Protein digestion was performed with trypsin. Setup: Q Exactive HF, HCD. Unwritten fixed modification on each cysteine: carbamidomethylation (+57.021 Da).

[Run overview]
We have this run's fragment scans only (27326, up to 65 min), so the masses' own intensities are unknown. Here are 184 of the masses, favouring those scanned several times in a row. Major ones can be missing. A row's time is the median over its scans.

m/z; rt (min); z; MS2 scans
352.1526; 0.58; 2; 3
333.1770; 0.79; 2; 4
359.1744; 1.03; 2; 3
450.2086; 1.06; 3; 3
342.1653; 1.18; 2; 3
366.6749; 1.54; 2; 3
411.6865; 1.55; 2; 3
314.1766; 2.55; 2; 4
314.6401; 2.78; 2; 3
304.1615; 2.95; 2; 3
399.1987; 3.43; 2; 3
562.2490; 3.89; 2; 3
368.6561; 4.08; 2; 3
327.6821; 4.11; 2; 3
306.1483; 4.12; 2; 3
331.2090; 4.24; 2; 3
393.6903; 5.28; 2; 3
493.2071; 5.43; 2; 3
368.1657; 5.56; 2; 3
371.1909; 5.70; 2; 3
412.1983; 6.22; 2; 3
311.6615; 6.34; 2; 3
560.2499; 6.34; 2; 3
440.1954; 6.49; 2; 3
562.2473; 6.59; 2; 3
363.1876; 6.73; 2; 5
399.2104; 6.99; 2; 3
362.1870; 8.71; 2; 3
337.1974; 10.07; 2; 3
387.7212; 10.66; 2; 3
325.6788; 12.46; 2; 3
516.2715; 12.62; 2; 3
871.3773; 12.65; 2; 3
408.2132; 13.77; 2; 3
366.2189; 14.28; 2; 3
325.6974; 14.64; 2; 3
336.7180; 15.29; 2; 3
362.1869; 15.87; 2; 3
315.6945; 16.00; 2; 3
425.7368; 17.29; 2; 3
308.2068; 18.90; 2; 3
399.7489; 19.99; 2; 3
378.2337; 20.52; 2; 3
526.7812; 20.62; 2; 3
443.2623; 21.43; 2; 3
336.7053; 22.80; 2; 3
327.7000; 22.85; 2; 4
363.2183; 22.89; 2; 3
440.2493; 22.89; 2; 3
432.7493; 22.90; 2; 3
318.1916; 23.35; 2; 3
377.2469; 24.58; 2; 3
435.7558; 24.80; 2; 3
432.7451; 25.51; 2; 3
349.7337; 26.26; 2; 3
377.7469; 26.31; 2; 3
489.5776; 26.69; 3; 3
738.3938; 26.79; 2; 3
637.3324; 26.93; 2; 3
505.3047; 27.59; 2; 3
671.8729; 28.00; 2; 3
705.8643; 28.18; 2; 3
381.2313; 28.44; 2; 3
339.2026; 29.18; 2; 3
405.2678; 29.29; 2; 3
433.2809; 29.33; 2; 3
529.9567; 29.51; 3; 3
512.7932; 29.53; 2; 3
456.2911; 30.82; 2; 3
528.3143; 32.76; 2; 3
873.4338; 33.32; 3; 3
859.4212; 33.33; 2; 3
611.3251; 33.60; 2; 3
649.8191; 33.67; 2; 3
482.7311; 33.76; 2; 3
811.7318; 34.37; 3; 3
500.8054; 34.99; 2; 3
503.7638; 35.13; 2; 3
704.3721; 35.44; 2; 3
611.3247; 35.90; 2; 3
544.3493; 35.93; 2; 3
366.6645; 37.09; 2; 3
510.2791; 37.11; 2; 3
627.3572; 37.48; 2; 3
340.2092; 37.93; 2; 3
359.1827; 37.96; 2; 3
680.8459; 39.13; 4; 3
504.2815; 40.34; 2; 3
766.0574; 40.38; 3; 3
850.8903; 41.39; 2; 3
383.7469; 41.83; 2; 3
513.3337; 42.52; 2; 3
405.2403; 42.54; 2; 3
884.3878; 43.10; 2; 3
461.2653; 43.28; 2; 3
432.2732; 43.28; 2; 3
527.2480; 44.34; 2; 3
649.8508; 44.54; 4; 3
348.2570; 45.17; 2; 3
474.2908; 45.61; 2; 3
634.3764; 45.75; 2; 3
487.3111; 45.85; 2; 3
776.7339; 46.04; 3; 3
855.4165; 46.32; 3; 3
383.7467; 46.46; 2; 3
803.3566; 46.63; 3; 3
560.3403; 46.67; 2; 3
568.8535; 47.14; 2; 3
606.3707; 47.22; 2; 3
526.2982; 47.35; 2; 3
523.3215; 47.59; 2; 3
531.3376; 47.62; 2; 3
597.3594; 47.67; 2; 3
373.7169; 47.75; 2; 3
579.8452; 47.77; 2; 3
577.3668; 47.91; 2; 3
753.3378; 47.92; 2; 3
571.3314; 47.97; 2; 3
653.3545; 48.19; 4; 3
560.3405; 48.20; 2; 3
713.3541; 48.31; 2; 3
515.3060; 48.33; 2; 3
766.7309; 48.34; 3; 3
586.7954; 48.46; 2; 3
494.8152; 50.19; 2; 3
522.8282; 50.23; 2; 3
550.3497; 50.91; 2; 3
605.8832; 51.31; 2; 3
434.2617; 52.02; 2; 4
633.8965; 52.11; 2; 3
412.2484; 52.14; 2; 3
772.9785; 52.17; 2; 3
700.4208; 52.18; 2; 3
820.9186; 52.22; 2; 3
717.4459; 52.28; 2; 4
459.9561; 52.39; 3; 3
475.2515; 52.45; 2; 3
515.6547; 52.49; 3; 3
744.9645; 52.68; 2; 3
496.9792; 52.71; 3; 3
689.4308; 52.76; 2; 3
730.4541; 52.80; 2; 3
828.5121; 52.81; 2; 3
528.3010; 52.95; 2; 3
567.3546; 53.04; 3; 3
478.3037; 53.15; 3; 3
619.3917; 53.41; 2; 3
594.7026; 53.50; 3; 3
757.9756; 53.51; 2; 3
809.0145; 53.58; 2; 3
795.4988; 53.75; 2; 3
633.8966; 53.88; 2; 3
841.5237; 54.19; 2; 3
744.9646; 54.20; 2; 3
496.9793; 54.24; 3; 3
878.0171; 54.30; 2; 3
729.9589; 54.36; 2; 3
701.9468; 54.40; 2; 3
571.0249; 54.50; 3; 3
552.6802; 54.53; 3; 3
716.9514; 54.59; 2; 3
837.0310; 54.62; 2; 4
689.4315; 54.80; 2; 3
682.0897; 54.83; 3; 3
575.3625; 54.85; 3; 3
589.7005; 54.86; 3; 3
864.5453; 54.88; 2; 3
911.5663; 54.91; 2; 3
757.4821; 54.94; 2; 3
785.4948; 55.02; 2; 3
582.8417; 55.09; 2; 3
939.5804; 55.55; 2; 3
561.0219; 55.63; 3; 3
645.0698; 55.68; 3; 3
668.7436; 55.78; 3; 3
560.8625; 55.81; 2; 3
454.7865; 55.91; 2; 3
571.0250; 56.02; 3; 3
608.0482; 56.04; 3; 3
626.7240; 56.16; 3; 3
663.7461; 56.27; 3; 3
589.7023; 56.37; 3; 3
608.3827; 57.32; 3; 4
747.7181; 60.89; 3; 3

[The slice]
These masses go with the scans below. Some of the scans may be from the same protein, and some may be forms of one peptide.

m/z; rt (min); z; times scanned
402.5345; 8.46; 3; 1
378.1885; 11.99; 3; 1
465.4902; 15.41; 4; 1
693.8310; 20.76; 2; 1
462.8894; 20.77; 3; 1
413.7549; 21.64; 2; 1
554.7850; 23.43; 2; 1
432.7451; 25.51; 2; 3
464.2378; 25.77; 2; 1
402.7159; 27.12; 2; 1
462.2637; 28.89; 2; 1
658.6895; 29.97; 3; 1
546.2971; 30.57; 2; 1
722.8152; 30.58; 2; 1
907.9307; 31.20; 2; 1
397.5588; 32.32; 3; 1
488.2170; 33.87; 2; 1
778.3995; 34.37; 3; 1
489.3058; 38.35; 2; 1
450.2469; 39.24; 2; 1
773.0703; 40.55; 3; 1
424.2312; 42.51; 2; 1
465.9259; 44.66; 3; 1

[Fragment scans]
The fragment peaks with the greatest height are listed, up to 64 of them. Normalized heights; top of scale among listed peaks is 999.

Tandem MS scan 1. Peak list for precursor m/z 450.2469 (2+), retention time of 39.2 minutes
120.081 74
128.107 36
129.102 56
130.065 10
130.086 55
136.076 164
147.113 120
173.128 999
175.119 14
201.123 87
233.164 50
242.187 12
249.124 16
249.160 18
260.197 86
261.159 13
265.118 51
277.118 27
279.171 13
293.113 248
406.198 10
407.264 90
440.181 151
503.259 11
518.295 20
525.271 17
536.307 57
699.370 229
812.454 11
ID: SLYEFIK (99%)
Peak annotations: 120.08 [imm(F)], 129.10 [y(1)-H2O], 130.09 [y(1)-NH3], 136.08 [imm(Y)], 147.11 [y(1)], 173.13 [a(2)], 201.12 [b(2)], 233.16 [FI-CO internal], 242.19 [y(2)-H2O], 249.12 [EF-CO internal], 260.20 [y(2)], 261.16 [FI internal], 265.12 [YE-CO internal], 277.12 [EF internal], 293.11 [YE internal], 406.20 [LYE internal], 407.26 [y(3)], 440.18 [YEF internal], 518.30 [y(4)-H2O], 536.31 [y(4)], 699.37 [y(5)], 812.45 [y(6)]

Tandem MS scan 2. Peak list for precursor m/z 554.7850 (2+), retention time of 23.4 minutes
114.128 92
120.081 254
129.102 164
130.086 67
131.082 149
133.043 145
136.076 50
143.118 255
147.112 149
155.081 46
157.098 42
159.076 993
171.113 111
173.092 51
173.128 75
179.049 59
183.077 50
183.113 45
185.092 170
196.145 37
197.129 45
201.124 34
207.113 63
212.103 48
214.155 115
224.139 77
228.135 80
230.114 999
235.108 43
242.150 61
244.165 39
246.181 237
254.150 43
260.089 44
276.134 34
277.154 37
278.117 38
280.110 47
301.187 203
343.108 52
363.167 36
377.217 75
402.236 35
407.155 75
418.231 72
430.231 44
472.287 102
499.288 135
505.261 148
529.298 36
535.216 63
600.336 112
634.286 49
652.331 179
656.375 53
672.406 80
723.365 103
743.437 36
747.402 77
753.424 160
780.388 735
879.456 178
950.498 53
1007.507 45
ID: TGAVGAFSGDVK (99%)
Peak annotations: 120.08 [imm(F)], 129.10 [y(1)-H2O], 130.09 [y(1)-NH3], 131.08 [a(2)], 143.12 [AV-CO internal], 147.11 [y(1)], 157.10 [VG internal], 159.08 [b(2)], 171.11 [AV internal], 207.11 [FS-CO internal], 212.10 [b(3)-H2O], 228.14 [GAV internal], 230.11 [b(3)], 235.11 [FS internal], 246.18 [y(2)], 260.09 [SGD internal], 276.13 [GAF internal], 363.17 [GAFS internal], 407.16 [FSGD internal], 418.23 [y(4)], 505.26 [y(5)], 652.33 [y(6)], 723.37 [y(7)], 780.39 [y(8)], 879.46 [y(9)], 950.50 [y(10)], 1007.51 [y(11)]

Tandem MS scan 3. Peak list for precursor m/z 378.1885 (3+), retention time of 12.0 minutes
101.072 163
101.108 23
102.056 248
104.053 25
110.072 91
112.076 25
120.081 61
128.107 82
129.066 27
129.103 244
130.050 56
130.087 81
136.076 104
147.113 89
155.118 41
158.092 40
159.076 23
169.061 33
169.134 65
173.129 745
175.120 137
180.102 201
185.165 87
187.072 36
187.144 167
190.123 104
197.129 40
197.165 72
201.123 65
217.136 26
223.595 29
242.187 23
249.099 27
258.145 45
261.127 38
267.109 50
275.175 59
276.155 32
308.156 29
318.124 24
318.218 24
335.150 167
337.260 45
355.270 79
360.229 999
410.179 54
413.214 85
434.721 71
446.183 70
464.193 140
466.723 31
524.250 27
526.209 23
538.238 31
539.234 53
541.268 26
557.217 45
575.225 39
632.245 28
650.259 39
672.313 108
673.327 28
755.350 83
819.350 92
ID: TVIM[+15.9949]MQHEK (98%)
Peak annotations: 101.07 [imm(Q)], 101.11 [imm(K)], 102.06 [imm(E)], 104.05 [imm(M)], 110.07 [imm(H)], 129.10 [y(1)-H2O], 130.09 [y(1)-NH3], 147.11 [y(1)], 173.13 [a(2)], 201.12 [b(2)], 258.15 [y(2)-H2O], 276.16 [y(2)], 410.18 [y(6)++], 413.21 [y(3)], 434.72 [y(7)-CH4SO++], 466.72 [y(7)++], 524.25 [y(4)-NH3], 526.21 [MQHE internal], 541.27 [y(4)], 672.31 [y(5)], 755.35 [y(6)-CH4SO], 819.35 [y(6)]

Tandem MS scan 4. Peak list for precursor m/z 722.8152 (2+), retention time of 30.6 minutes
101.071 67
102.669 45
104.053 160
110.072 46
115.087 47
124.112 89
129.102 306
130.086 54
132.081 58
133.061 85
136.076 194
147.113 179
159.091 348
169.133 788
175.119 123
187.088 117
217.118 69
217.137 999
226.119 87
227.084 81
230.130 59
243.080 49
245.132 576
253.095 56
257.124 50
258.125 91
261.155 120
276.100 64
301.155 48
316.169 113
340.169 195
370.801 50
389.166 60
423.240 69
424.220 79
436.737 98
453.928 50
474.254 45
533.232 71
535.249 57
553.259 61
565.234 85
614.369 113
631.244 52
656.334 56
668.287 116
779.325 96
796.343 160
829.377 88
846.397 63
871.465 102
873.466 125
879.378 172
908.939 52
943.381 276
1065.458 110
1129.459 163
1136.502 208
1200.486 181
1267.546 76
ID: IMAWM[+15.9949]QDEYNK (99%)
Peak annotations: 101.07 [imm(Q)], 104.05 [imm(M)], 129.10 [y(1)-H2O], 130.09 [y(1)-NH3], 136.08 [imm(Y)], 147.11 [y(1)], 159.09 [imm(W)], 217.14 [a(2)], 230.13 [AW-CO internal], 245.13 [b(2)], 258.13 [AW internal], 261.16 [y(2)], 276.10 [M[+15.9949]Q internal], 316.17 [b(3)], 389.17 [MAW internal], 424.22 [y(3)], 533.23 [y(8)-CH4SO++], 535.25 [y(4)-H2O], 553.26 [y(4)], 565.23 [y(8)++], 668.29 [y(5)], 779.33 [y(6)-NH3], 796.34 [y(6)], 879.38 [y(7)-CH4SO], 943.38 [y(7)], 1065.46 [y(8)-CH4SO], 1129.46 [y(8)], 1136.50 [y(9)-CH4SO], 1200.49 [y(9)], 1267.55 [y(10)-CH4SO]

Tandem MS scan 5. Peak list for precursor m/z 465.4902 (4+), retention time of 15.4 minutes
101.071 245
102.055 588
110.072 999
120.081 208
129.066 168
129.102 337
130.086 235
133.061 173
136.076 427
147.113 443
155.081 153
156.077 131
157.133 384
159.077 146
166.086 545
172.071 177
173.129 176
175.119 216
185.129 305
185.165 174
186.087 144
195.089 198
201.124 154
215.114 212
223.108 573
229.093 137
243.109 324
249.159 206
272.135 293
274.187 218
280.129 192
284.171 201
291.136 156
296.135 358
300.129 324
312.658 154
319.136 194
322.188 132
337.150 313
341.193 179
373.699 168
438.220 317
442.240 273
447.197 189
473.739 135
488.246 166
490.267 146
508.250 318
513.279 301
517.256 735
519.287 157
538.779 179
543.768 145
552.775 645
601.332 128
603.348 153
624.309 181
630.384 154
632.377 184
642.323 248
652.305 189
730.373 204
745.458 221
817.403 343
ID: TGHISIHETGAIEATGHK (99%)
Peak annotations: 102.06 [imm(E)], 110.07 [imm(H)], 129.10 [y(1)-H2O], 130.09 [y(1)-NH3], 147.11 [y(1)], 159.08 [b(2)], 284.17 [y(2)], 296.14 [b(3)], 312.66 [y(6)-H2O++], 341.19 [y(3)], 373.70 [b(7)++], 438.22 [b(8)++], 442.24 [y(4)], 508.25 [b(10)-H2O++], 513.28 [y(5)], 517.26 [b(10)++], 543.77 [b(11)-H2O++], 552.78 [b(11)++], 624.31 [y(6)-H2O], 642.32 [y(6)]

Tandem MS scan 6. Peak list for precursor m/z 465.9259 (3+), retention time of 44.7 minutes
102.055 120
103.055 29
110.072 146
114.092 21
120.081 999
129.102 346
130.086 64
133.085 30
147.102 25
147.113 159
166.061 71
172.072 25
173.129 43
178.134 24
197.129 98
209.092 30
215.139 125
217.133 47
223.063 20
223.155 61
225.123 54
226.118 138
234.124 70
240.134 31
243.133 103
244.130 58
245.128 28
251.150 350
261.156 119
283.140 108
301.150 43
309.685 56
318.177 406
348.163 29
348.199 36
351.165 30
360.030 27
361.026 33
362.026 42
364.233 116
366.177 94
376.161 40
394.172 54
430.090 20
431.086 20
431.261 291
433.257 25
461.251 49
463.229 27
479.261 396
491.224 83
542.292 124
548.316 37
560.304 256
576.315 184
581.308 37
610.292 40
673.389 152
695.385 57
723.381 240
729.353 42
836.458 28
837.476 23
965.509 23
ID: LHLDPFLEIGNK (99%)
Peak annotations: 102.06 [imm(E)], 110.07 [imm(H)], 120.08 [imm(F)], 129.10 [y(1)-H2O], 130.09 [y(1)-NH3], 147.11 [y(1)], 172.07 [GN internal], 215.14 [LE-CO internal], 217.13 [PF-CO internal], 223.16 [a(2)], 225.12 [LE-H2O internal], 240.13 [b(4)++], 243.13 [LE internal], 244.13 [y(2)-NH3], 245.13 [PF internal], 251.15 [b(2)], 261.16 [y(2)], 301.15 [y(3)-NH3], 318.18 [y(3)], 364.23 [b(3)], 366.18 [HLD internal], 431.26 [y(4)], 461.25 [b(4)-H2O], 463.23 [HLDP internal], 479.26 [b(4)], 542.29 [y(5)-H2O], 548.32 [a(5)], 560.30 [y(5)], 576.32 [b(5)], 673.39 [y(6)], 695.39 [a(6)], 723.38 [b(6)], 965.51 [b(8)]

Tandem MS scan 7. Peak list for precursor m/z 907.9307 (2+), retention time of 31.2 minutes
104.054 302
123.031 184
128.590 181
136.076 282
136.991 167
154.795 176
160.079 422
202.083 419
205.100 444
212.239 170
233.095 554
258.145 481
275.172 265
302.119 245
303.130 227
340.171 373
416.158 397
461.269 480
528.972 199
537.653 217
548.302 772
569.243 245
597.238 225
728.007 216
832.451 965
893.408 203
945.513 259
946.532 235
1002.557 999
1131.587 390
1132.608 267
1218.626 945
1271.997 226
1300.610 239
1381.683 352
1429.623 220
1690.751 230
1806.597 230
ID: MTSNYSEGLGNISSVQK (99%)
Peak annotations: 104.05 [imm(M)], 136.08 [imm(Y)], 202.08 [SN internal], 205.10 [a(2)], 233.10 [b(2)], 258.15 [y(2)-NH3], 275.17 [y(2)], 302.12 [b(3)-H2O], 303.13 [TSN internal], 416.16 [b(4)-H2O], 461.27 [y(4)], 548.30 [y(5)], 597.24 [b(5)], 832.45 [y(8)], 1002.56 [y(10)], 1131.59 [y(11)], 1218.63 [y(12)], 1381.68 [y(13)]

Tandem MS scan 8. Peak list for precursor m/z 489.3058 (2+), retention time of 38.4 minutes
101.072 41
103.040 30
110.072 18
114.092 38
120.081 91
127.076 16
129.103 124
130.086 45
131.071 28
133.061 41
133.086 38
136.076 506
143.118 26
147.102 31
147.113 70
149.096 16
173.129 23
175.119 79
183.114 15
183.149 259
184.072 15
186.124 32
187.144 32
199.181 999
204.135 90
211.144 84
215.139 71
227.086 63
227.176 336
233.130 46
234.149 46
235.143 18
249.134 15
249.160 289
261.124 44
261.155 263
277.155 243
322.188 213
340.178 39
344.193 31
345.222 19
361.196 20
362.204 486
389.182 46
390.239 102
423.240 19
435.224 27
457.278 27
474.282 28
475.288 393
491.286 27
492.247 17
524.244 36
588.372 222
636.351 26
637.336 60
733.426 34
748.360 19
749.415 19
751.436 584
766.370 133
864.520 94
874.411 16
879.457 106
ID: LLYIITGGK (99%)
Peak annotations: 129.10 [y(1)-H2O], 130.09 [y(1)-NH3], 136.08 [imm(Y)], 147.11 [y(1)], 186.12 [y(2)-H2O], 187.14 [IT-CO internal], 199.18 [a(2)], 204.14 [y(2)], 215.14 [IT internal], 227.18 [b(2)], 249.16 [LY-CO internal], 261.16 [y(3)], 277.16 [LY internal], 344.19 [y(4)-H2O], 362.20 [y(4)], 390.24 [b(3)], 457.28 [y(5)-H2O], 475.29 [y(5)], 491.29 [YIIT internal], 588.37 [y(6)], 733.43 [y(7)-H2O], 751.44 [y(7)], 864.52 [y(8)]

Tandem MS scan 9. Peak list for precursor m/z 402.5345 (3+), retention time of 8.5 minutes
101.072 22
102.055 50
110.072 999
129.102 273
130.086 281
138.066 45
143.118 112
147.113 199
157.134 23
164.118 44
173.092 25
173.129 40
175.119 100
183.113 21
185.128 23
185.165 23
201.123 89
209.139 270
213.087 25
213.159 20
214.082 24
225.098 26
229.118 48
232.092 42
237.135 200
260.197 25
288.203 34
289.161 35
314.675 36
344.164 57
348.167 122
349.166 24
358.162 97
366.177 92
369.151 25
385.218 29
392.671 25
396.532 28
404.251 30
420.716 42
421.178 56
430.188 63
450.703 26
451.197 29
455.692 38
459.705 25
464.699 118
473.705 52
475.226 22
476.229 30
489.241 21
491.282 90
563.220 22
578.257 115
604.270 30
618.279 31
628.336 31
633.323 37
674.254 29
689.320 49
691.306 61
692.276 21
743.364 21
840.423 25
ID: HVEPDHSGSIK (99%)
Peak annotations: 102.06 [imm(E)], 110.07 [imm(H)], 129.10 [y(1)-H2O], 130.09 [y(1)-NH3], 147.11 [y(1)], 173.13 [SI-CO internal], 183.11 [SI-H2O internal], 201.12 [SI internal], 209.14 [a(2)], 213.09 [PD internal], 214.08 [SGS-H2O internal], 225.10 [HS internal], 229.12 [VE internal], 232.09 [SGS internal], 237.14 [b(2)], 260.20 [y(2)], 314.68 [y(6)++], 348.17 [b(3)-H2O], 358.16 [b(6)++], 366.18 [b(3)], 369.15 [HSGS internal], 392.67 [b(7)-H2O++], 396.53 [precursor-H2O+++], 404.25 [y(4)], 420.72 [y(8)++], 430.19 [b(8)++], 464.70 [b(9)-H2O++], 473.71 [b(9)++], 476.23 [y(9)-H2O++], 491.28 [y(5)], 578.26 [b(5)], 628.34 [y(6)], 743.36 [y(7)], 840.42 [y(8)]

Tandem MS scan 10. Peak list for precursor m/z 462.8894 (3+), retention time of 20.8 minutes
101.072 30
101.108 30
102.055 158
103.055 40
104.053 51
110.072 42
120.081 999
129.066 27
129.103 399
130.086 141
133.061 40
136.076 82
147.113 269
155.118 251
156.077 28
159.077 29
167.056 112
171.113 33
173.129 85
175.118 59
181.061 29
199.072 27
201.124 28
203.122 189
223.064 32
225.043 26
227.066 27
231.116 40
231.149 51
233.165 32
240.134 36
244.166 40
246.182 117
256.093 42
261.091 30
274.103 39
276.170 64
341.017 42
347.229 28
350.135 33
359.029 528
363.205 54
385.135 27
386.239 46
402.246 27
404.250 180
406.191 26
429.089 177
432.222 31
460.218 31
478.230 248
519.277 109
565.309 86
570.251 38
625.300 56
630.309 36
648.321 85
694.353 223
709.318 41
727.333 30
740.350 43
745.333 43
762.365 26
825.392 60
ID: KFSDFNEDGTVK (99%)
Peak annotations: 101.11 [a(1)], 102.06 [imm(E)], 120.08 [imm(F)], 129.10 [y(1)-H2O], 130.09 [y(1)-NH3], 147.11 [y(1)], 159.08 [GT internal], 173.13 [TV-CO internal], 201.12 [TV internal], 246.18 [y(2)], 256.09 [DGT-H2O internal], 274.10 [DGT internal], 276.17 [b(2)], 347.23 [y(3)], 350.14 [FSD internal], 363.21 [b(3)], 386.24 [y(4)-H2O], 404.25 [y(4)], 460.22 [b(4)-H2O], 478.23 [b(4)], 519.28 [y(5)], 625.30 [b(5)], 630.31 [y(6)-H2O], 648.32 [y(6)], 745.33 [y(7)-NH3], 762.37 [y(7)]

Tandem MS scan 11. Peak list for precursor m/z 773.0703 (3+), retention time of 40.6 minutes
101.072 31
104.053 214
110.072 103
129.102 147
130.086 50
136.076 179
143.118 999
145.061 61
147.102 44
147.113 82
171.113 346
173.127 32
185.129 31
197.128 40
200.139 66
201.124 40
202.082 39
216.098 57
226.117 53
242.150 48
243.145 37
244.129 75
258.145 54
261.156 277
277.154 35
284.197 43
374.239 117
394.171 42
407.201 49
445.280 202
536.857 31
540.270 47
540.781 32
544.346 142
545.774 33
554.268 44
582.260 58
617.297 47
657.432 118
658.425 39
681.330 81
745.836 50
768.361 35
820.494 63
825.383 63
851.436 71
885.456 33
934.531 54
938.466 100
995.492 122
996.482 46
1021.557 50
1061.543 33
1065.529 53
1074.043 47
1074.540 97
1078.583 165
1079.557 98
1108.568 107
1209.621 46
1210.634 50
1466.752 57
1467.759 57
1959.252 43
ID: GISGATQHVSGIMGSNYIVAINK (99%)
Peak annotations: 101.07 [imm(Q)], 104.05 [imm(M)], 110.07 [imm(H)], 129.10 [y(1)-H2O], 130.09 [y(1)-NH3], 136.08 [imm(Y)], 143.12 [a(2)], 145.06 [SG internal], 147.11 [y(1)], 171.11 [b(2)], 173.13 [IS-CO internal], 185.13 [AI internal], 201.12 [IS internal], 202.08 [SN internal], 216.10 [SGA internal], 243.15 [y(2)-H2O], 244.13 [y(2)-NH3], 258.15 [b(3)], 261.16 [y(2)], 277.15 [YI internal], 284.20 [IVA internal], 374.24 [y(3)], 445.28 [y(4)], 544.35 [y(5)], 657.43 [y(6)], 820.49 [y(7)], 851.44 [b(9)], 934.53 [y(8)], 938.47 [b(10)], 995.49 [b(11)], 1021.56 [y(9)], 1061.54 [y(10)-NH3], 1065.53 [y(21)-NH3++], 1074.04 [y(21)++], 1074.54 [y(21)++ iso1], 1078.58 [y(10)], 1108.57 [b(12)], 1209.62 [y(11)], 1210.63 [y(11) iso1], 1466.75 [y(14)], 1467.76 [y(14) iso1]

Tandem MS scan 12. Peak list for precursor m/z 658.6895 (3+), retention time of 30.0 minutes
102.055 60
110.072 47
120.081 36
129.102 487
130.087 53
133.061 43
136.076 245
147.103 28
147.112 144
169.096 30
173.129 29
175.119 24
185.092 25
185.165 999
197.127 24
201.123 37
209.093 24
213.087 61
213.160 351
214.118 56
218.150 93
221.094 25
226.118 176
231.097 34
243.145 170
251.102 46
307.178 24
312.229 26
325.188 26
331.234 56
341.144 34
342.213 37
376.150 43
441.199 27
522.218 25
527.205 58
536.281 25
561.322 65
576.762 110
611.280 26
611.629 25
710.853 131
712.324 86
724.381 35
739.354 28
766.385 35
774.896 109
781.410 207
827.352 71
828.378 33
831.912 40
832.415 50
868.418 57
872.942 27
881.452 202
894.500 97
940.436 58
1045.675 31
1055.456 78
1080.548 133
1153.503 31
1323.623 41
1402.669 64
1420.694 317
ID: VIVNKPGADGEIGYTELAK (99%)
Peak annotations: 102.06 [imm(E)], 129.10 [y(1)-H2O], 130.09 [y(1)-NH3], 136.08 [imm(Y)], 147.11 [y(1)], 185.17 [a(2)], 201.12 [y(2)-NH3], 213.09 [TE-H2O internal], 213.16 [b(2)], 214.12 [VN internal], 218.15 [y(2)], 226.12 [PGA internal], 231.10 [TE internal], 243.15 [NK internal], 312.23 [b(3)], 331.23 [y(3)], 341.14 [PGAD internal], 342.21 [VNK internal], 527.21 [PGADGE internal], 561.32 [y(5)], 710.85 [y(14)++], 724.38 [y(6)], 766.39 [y(15)-NH3++], 774.90 [y(15)++], 781.41 [y(7)], 831.91 [y(16)++], 832.42 [y(16)++ iso1], 872.94 [y(17)-NH3++], 881.45 [y(17)++], 894.50 [b(9)], 1080.55 [b(11)], 1323.62 [y(13)], 1402.67 [y(14)-H2O], 1420.69 [y(14)]

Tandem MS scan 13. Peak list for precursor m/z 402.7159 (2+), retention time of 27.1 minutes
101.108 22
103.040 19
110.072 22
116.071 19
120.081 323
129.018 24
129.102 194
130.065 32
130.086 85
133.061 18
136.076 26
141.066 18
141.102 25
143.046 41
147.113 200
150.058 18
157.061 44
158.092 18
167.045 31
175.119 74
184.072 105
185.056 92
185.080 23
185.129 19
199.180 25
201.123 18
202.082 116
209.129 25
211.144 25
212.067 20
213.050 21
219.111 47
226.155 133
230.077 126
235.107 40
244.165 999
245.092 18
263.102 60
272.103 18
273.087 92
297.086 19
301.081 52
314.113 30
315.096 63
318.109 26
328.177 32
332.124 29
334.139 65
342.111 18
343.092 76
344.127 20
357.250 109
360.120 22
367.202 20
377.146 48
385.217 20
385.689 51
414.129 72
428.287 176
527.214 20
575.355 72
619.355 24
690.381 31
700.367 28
ID: NDFALPK (99%)
Peak annotations: 101.11 [imm(K)], 120.08 [imm(F)], 129.10 [y(1)-H2O], 130.09 [y(1)-NH3], 147.11 [y(1)], 185.13 [AL internal], 202.08 [a(2)], 211.14 [LP internal], 212.07 [b(2)-H2O], 213.05 [b(2)-NH3], 219.11 [FA internal], 226.16 [y(2)-H2O], 230.08 [b(2)], 235.11 [DF-CO internal], 244.17 [y(2)], 263.10 [DF internal], 334.14 [DFA internal], 357.25 [y(3)], 360.12 [b(3)-NH3], 377.15 [b(3)], 428.29 [y(4)], 575.36 [y(5)], 690.38 [y(6)]

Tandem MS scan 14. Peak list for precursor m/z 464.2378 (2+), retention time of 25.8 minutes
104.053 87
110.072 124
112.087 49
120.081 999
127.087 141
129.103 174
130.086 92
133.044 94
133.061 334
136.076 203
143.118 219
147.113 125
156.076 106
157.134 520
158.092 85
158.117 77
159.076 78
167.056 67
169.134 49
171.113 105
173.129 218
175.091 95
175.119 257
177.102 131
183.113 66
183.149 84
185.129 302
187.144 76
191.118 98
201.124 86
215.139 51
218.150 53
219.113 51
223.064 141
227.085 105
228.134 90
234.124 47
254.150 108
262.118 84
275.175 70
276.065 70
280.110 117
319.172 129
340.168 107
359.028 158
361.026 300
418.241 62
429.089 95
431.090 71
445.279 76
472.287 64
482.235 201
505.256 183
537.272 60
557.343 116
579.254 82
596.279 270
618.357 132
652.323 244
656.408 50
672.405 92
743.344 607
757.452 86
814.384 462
ID: IAFNYGSR (99%)
Peak annotations: 112.09 [imm(R-NH3)], 120.08 [imm(F)], 136.08 [imm(Y)], 157.13 [a(2)], 158.09 [y(1)-NH3], 175.12 [y(1)], 185.13 [b(2)], 191.12 [AF-CO internal], 219.11 [AF internal], 234.12 [FN-CO internal], 262.12 [FN internal], 319.17 [y(3)], 482.24 [y(4)], 579.25 [y(5)-NH3], 596.28 [y(5)], 743.34 [y(6)], 814.38 [y(7)]

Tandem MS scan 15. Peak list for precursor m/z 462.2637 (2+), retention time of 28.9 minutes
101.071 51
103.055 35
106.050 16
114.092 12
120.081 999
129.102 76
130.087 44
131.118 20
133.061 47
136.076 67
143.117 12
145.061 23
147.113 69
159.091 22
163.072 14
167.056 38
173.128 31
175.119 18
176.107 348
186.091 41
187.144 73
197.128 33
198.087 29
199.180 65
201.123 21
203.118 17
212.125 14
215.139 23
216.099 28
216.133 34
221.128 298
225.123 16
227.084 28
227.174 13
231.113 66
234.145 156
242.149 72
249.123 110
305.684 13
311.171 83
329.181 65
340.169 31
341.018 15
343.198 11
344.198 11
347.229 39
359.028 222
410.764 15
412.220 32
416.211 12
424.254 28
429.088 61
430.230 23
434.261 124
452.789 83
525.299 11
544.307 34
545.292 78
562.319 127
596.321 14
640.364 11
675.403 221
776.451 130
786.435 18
ID: FTIQSISK (99%)
Peak annotations: 101.07 [imm(Q)], 120.08 [imm(F)], 129.10 [y(1)-H2O], 130.09 [y(1)-NH3], 147.11 [y(1)], 173.13 [SI-CO internal], 187.14 [TI-CO internal], 197.13 [TI-H2O internal], 198.09 [QS-H2O internal], 201.12 [SI internal], 215.14 [TI internal], 216.10 [QS internal], 216.13 [y(2)-H2O], 221.13 [a(2)], 231.11 [b(2)-H2O], 234.15 [y(2)], 242.15 [IQ internal], 249.12 [b(2)], 311.17 [IQS-H2O internal], 329.18 [IQS internal], 343.20 [TIQ internal], 344.20 [b(3)-H2O], 347.23 [y(3)], 416.21 [QSIS internal], 430.23 [TIQS internal], 434.26 [y(4)], 544.31 [y(5)-H2O], 545.29 [y(5)-NH3], 562.32 [y(5)], 675.40 [y(6)], 776.45 [y(7)]

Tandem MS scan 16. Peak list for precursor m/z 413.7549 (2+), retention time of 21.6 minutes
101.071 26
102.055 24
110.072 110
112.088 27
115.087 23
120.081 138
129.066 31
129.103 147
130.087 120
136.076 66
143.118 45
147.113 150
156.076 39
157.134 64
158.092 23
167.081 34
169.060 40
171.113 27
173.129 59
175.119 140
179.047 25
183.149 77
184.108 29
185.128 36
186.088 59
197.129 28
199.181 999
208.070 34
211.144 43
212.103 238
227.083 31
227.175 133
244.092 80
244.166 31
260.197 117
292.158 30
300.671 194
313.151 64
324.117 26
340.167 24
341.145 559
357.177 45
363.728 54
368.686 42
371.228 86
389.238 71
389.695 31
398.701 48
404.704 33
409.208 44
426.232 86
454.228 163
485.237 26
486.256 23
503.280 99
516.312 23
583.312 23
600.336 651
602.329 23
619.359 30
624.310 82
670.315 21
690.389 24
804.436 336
ID: LIPNEIK (85%) / anything else (15%)
Peak annotations: 102.06 [imm(E)], 129.10 [y(1)-H2O], 130.09 [y(1)-NH3], 147.11 [y(1)], 183.15 [IP-CO internal], 184.11 [PN-CO internal], 199.18 [a(2)], 211.14 [IP internal], 212.10 [PN internal], 227.18 [b(2)], 244.09 [NE internal], 260.20 [y(2)], 292.16 [y(5)-NH3++], 300.67 [y(5)++], 341.15 [PNE internal], 357.18 [NEI internal], 371.23 [y(3)-H2O], 389.24 [y(3)], 454.23 [IPNE internal], 486.26 [y(4)-NH3], 503.28 [y(4)], 583.31 [y(5)-NH3], 600.34 [y(5)]

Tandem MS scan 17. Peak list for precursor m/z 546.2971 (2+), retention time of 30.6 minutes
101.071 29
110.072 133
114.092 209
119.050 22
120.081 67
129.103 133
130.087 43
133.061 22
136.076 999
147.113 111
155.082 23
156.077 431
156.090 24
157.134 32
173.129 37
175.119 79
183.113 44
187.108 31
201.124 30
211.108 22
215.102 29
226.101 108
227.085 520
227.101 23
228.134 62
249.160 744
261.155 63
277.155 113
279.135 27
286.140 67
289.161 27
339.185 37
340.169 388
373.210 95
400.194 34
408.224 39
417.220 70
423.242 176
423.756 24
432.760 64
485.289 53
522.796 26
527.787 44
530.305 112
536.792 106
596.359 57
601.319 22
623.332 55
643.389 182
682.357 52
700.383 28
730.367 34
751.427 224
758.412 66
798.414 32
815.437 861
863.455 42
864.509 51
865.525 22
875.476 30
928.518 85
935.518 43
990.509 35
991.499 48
ID: YIGDIIQNR (99%)
Peak annotations: 101.07 [imm(Q)], 136.08 [imm(Y)], 175.12 [y(1)], 249.16 [a(2)], 277.16 [b(2)], 286.14 [IGD internal], 289.16 [y(2)], 400.19 [y(3)-NH3], 408.22 [y(7)++], 417.22 [y(3)], 530.31 [y(4)], 643.39 [y(5)], 758.41 [y(6)], 798.41 [y(7)-NH3], 815.44 [y(7)], 928.52 [y(8)]

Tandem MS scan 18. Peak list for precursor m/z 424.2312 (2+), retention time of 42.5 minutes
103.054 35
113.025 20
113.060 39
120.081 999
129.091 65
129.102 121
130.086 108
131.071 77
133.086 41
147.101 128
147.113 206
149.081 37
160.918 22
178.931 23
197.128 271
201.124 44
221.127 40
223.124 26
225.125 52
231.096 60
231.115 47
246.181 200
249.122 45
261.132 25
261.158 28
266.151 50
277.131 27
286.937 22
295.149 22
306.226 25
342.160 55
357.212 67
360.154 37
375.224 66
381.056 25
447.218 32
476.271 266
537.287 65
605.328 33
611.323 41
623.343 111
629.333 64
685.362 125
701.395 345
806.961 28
ID: [-17.0265]-QLFTEVK (99%)
Peak annotations: 120.08 [imm(F)], 129.10 [y(1)-H2O], 130.09 [y(1)-NH3], 147.11 [y(1)], 197.13 [a(2)], 221.13 [FT-CO internal], 225.13 [b(2)], 231.10 [TE internal], 231.12 [FT-H2O internal], 246.18 [y(2)], 249.12 [FT internal], 261.16 [LF internal], 357.21 [y(3)-H2O], 375.22 [y(3)], 476.27 [y(4)], 605.33 [y(5)-H2O], 623.34 [y(5)]

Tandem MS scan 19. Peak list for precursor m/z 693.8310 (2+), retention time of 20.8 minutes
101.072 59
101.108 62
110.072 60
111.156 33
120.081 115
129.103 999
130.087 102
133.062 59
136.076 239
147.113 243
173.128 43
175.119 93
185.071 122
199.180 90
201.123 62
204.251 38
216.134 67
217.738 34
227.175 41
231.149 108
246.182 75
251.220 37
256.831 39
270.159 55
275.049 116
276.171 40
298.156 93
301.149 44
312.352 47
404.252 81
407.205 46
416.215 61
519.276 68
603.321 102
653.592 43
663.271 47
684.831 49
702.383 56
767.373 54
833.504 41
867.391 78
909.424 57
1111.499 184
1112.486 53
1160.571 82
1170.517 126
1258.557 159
Same neutral mass as scan 10, at another charge and at about the same time. The peaks in common include that scan's b(2), y(1), y(2), y(4) and y(5).
ID: KFSDFNEDGTVK (99%)
Peak annotations: 101.11 [a(1)], 120.08 [imm(F)], 129.10 [y(1)-H2O], 130.09 [y(1)-NH3], 147.11 [y(1)], 246.18 [y(2)], 276.17 [b(2)], 404.25 [y(4)], 519.28 [y(5)], 684.83 [precursor-H2O++], 909.42 [y(8)], 1111.50 [y(10)], 1258.56 [y(11)]

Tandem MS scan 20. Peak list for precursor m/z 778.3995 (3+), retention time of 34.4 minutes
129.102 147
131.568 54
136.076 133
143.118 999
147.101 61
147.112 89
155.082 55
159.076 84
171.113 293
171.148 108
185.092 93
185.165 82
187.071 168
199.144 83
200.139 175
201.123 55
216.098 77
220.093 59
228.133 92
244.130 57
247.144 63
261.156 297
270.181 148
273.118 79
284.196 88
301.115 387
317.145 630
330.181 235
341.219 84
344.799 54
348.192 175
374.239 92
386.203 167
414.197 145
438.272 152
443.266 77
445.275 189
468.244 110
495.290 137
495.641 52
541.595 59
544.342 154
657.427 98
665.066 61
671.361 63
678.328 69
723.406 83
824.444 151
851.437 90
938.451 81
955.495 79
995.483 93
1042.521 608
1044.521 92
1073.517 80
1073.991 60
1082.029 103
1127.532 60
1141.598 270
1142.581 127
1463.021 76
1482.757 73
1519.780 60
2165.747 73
Compared with scan 11, this peptide measures about 15.99 Da heavier. Recurring here: that scan's b(9), b(11), y(1), y(2), y(3), y(4), y(5) and y(6). Shifted by that mass, divided by the ion's charge: scan 11's y(14) to 1482.76, y(21)++ to 1082.03.
ID: GISGATQHVSGIM[+15.9949]GSNYIVAINK (99%)
Peak annotations: 129.10 [y(1)-H2O], 136.08 [imm(Y)], 143.12 [a(2)], 147.11 [y(1)], 171.11 [b(2)], 216.10 [SGA internal], 244.13 [y(2)-NH3], 261.16 [y(2)], 284.20 [IVA internal], 317.15 [SGAT internal], 374.24 [y(3)], 386.20 [b(5)], 445.28 [y(4)], 544.34 [y(5)], 657.43 [y(6)], 851.44 [b(9)], 995.48 [b(11)], 1073.52 [y(21)-NH3++], 1082.03 [y(21)++], 1482.76 [y(14)]

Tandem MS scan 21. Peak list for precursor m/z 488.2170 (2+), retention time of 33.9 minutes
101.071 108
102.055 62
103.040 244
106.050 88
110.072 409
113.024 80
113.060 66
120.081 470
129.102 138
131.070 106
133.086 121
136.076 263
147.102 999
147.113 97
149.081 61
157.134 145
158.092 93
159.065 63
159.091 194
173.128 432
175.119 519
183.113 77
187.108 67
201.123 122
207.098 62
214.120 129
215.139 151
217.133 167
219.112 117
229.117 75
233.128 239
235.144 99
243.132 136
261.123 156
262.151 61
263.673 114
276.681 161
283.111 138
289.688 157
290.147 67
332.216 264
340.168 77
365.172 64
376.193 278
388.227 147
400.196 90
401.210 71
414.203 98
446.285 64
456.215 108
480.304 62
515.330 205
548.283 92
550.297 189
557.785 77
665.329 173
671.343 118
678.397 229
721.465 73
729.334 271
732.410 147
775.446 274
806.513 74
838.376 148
ID: M[+15.9949]YDFLDR (98%)
Peak annotations: 120.08 [imm(F)], 136.08 [imm(Y)], 158.09 [y(1)-NH3], 175.12 [y(1)], 283.11 [a(2)], 290.15 [y(2)], 456.22 [precursor-CH4SO++], 550.30 [y(4)], 665.33 [y(5)]

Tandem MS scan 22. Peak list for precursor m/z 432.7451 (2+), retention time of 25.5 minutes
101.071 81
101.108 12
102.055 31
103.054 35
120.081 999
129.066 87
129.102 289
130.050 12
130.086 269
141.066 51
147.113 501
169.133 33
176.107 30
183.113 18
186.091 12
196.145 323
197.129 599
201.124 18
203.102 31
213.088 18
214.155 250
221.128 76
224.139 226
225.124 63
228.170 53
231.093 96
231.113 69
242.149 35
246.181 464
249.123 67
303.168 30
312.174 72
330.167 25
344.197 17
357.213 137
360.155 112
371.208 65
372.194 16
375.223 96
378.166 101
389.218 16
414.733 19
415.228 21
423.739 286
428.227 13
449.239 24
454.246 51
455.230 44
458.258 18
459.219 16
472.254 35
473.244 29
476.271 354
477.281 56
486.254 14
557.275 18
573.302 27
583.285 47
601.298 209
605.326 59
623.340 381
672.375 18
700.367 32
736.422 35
Relative to scan 18, this peptide measures about 17.03 Da heavier. The peaks in common include that scan's y(1), y(2), y(3), y(4) and y(5). Shifted by that mass: scan 18's b(2) to 242.15.
ID: QLFTEVK (99%)
Peak annotations: 101.07 [a(1)], 101.11 [imm(K)], 102.06 [imm(E)], 120.08 [imm(F)], 129.10 [y(1)-H2O], 130.09 [y(1)-NH3], 147.11 [y(1)], 214.16 [a(2)], 221.13 [FT-CO internal], 224.14 [b(2)-H2O], 225.12 [b(2)-NH3], 228.17 [y(2)-H2O], 231.11 [FT-H2O internal], 242.15 [b(2)], 246.18 [y(2)], 249.12 [FT internal], 303.17 [y(5)-H2O++], 312.17 [y(5)++], 330.17 [TEV internal], 357.21 [y(3)-H2O], 360.16 [FTE-H2O internal], 371.21 [b(3)-H2O], 372.19 [b(3)-NH3], 375.22 [y(3)], 378.17 [FTE internal], 389.22 [b(3)], 423.74 [precursor-H2O++], 458.26 [y(4)-H2O], 472.25 [b(4)-H2O], 473.24 [b(4)-NH3], 476.27 [y(4)], 601.30 [b(5)-H2O], 605.33 [y(5)-H2O], 623.34 [y(5)], 700.37 [b(6)-H2O], 736.42 [y(6)]

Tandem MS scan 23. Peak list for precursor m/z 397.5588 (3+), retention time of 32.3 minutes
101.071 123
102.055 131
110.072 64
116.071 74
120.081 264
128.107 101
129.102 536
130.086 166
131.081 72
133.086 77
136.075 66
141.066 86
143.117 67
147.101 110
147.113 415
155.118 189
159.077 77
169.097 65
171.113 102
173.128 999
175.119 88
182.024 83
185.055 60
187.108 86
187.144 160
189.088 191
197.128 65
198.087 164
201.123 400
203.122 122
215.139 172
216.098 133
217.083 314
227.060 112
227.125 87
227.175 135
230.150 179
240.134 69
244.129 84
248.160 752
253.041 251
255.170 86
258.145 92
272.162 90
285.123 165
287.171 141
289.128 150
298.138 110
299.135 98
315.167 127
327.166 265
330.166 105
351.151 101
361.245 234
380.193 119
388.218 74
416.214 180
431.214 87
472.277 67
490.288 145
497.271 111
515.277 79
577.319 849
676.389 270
ID: TVASGVVSEITK (99%)
Peak annotations: 102.06 [imm(E)], 116.07 [y(2)-NH3++], 129.10 [y(1)-H2O], 130.09 [y(1)-NH3], 131.08 [AS-CO internal], 141.07 [AS-H2O internal], 143.12 [VA-CO internal], 147.11 [y(1)], 159.08 [AS internal], 169.10 [VS-H2O internal], 171.11 [VA internal], 173.13 [a(2)], 187.11 [VS internal], 187.14 [IT-CO internal], 189.09 [SE-CO internal], 197.13 [IT-H2O internal], 198.09 [ASG-H2O internal], 201.12 [b(2)], 215.14 [IT internal], 216.10 [ASG internal], 217.08 [SE internal], 230.15 [y(2)-H2O], 240.13 [VAS-H2O internal], 244.13 [SGV internal], 248.16 [y(2)], 258.15 [VAS internal], 272.16 [b(3)], 315.17 [VASG internal], 330.17 [SEI internal], 361.25 [y(3)], 388.22 [a(5)], 416.21 [b(5)], 431.21 [SEIT internal], 472.28 [y(4)-H2O], 490.29 [y(4)], 497.27 [b(6)-H2O], 515.28 [b(6)], 577.32 [y(5)], 676.39 [y(6)]

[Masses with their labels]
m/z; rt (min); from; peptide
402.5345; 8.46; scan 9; HVEPDHSGSIK
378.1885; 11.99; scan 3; TVIM[+15.9949]MQHEK
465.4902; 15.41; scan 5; TGHISIHETGAIEATGHK
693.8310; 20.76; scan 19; KFSDFNEDGTVK
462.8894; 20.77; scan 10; KFSDFNEDGTVK
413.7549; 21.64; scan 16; LIPNEIK
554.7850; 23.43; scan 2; TGAVGAFSGDVK
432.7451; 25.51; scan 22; QLFTEVK
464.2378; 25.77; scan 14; IAFNYGSR
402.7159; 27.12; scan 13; NDFALPK
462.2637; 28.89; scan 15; FTIQSISK
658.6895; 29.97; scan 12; VIVNKPGADGEIGYTELAK
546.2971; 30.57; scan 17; YIGDIIQNR
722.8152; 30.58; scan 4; IMAWM[+15.9949]QDEYNK
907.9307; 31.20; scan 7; MTSNYSEGLGNISSVQK
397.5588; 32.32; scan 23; TVASGVVSEITK
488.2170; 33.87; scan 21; M[+15.9949]YDFLDR
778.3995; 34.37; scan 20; GISGATQHVSGIM[+15.9949]GSNYIVAINK
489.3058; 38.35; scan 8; LLYIITGGK
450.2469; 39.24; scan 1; SLYEFIK
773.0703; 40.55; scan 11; GISGATQHVSGIMGSNYIVAINK
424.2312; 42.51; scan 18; [-17.0265]-QLFTEVK
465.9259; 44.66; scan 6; LHLDPFLEIGNK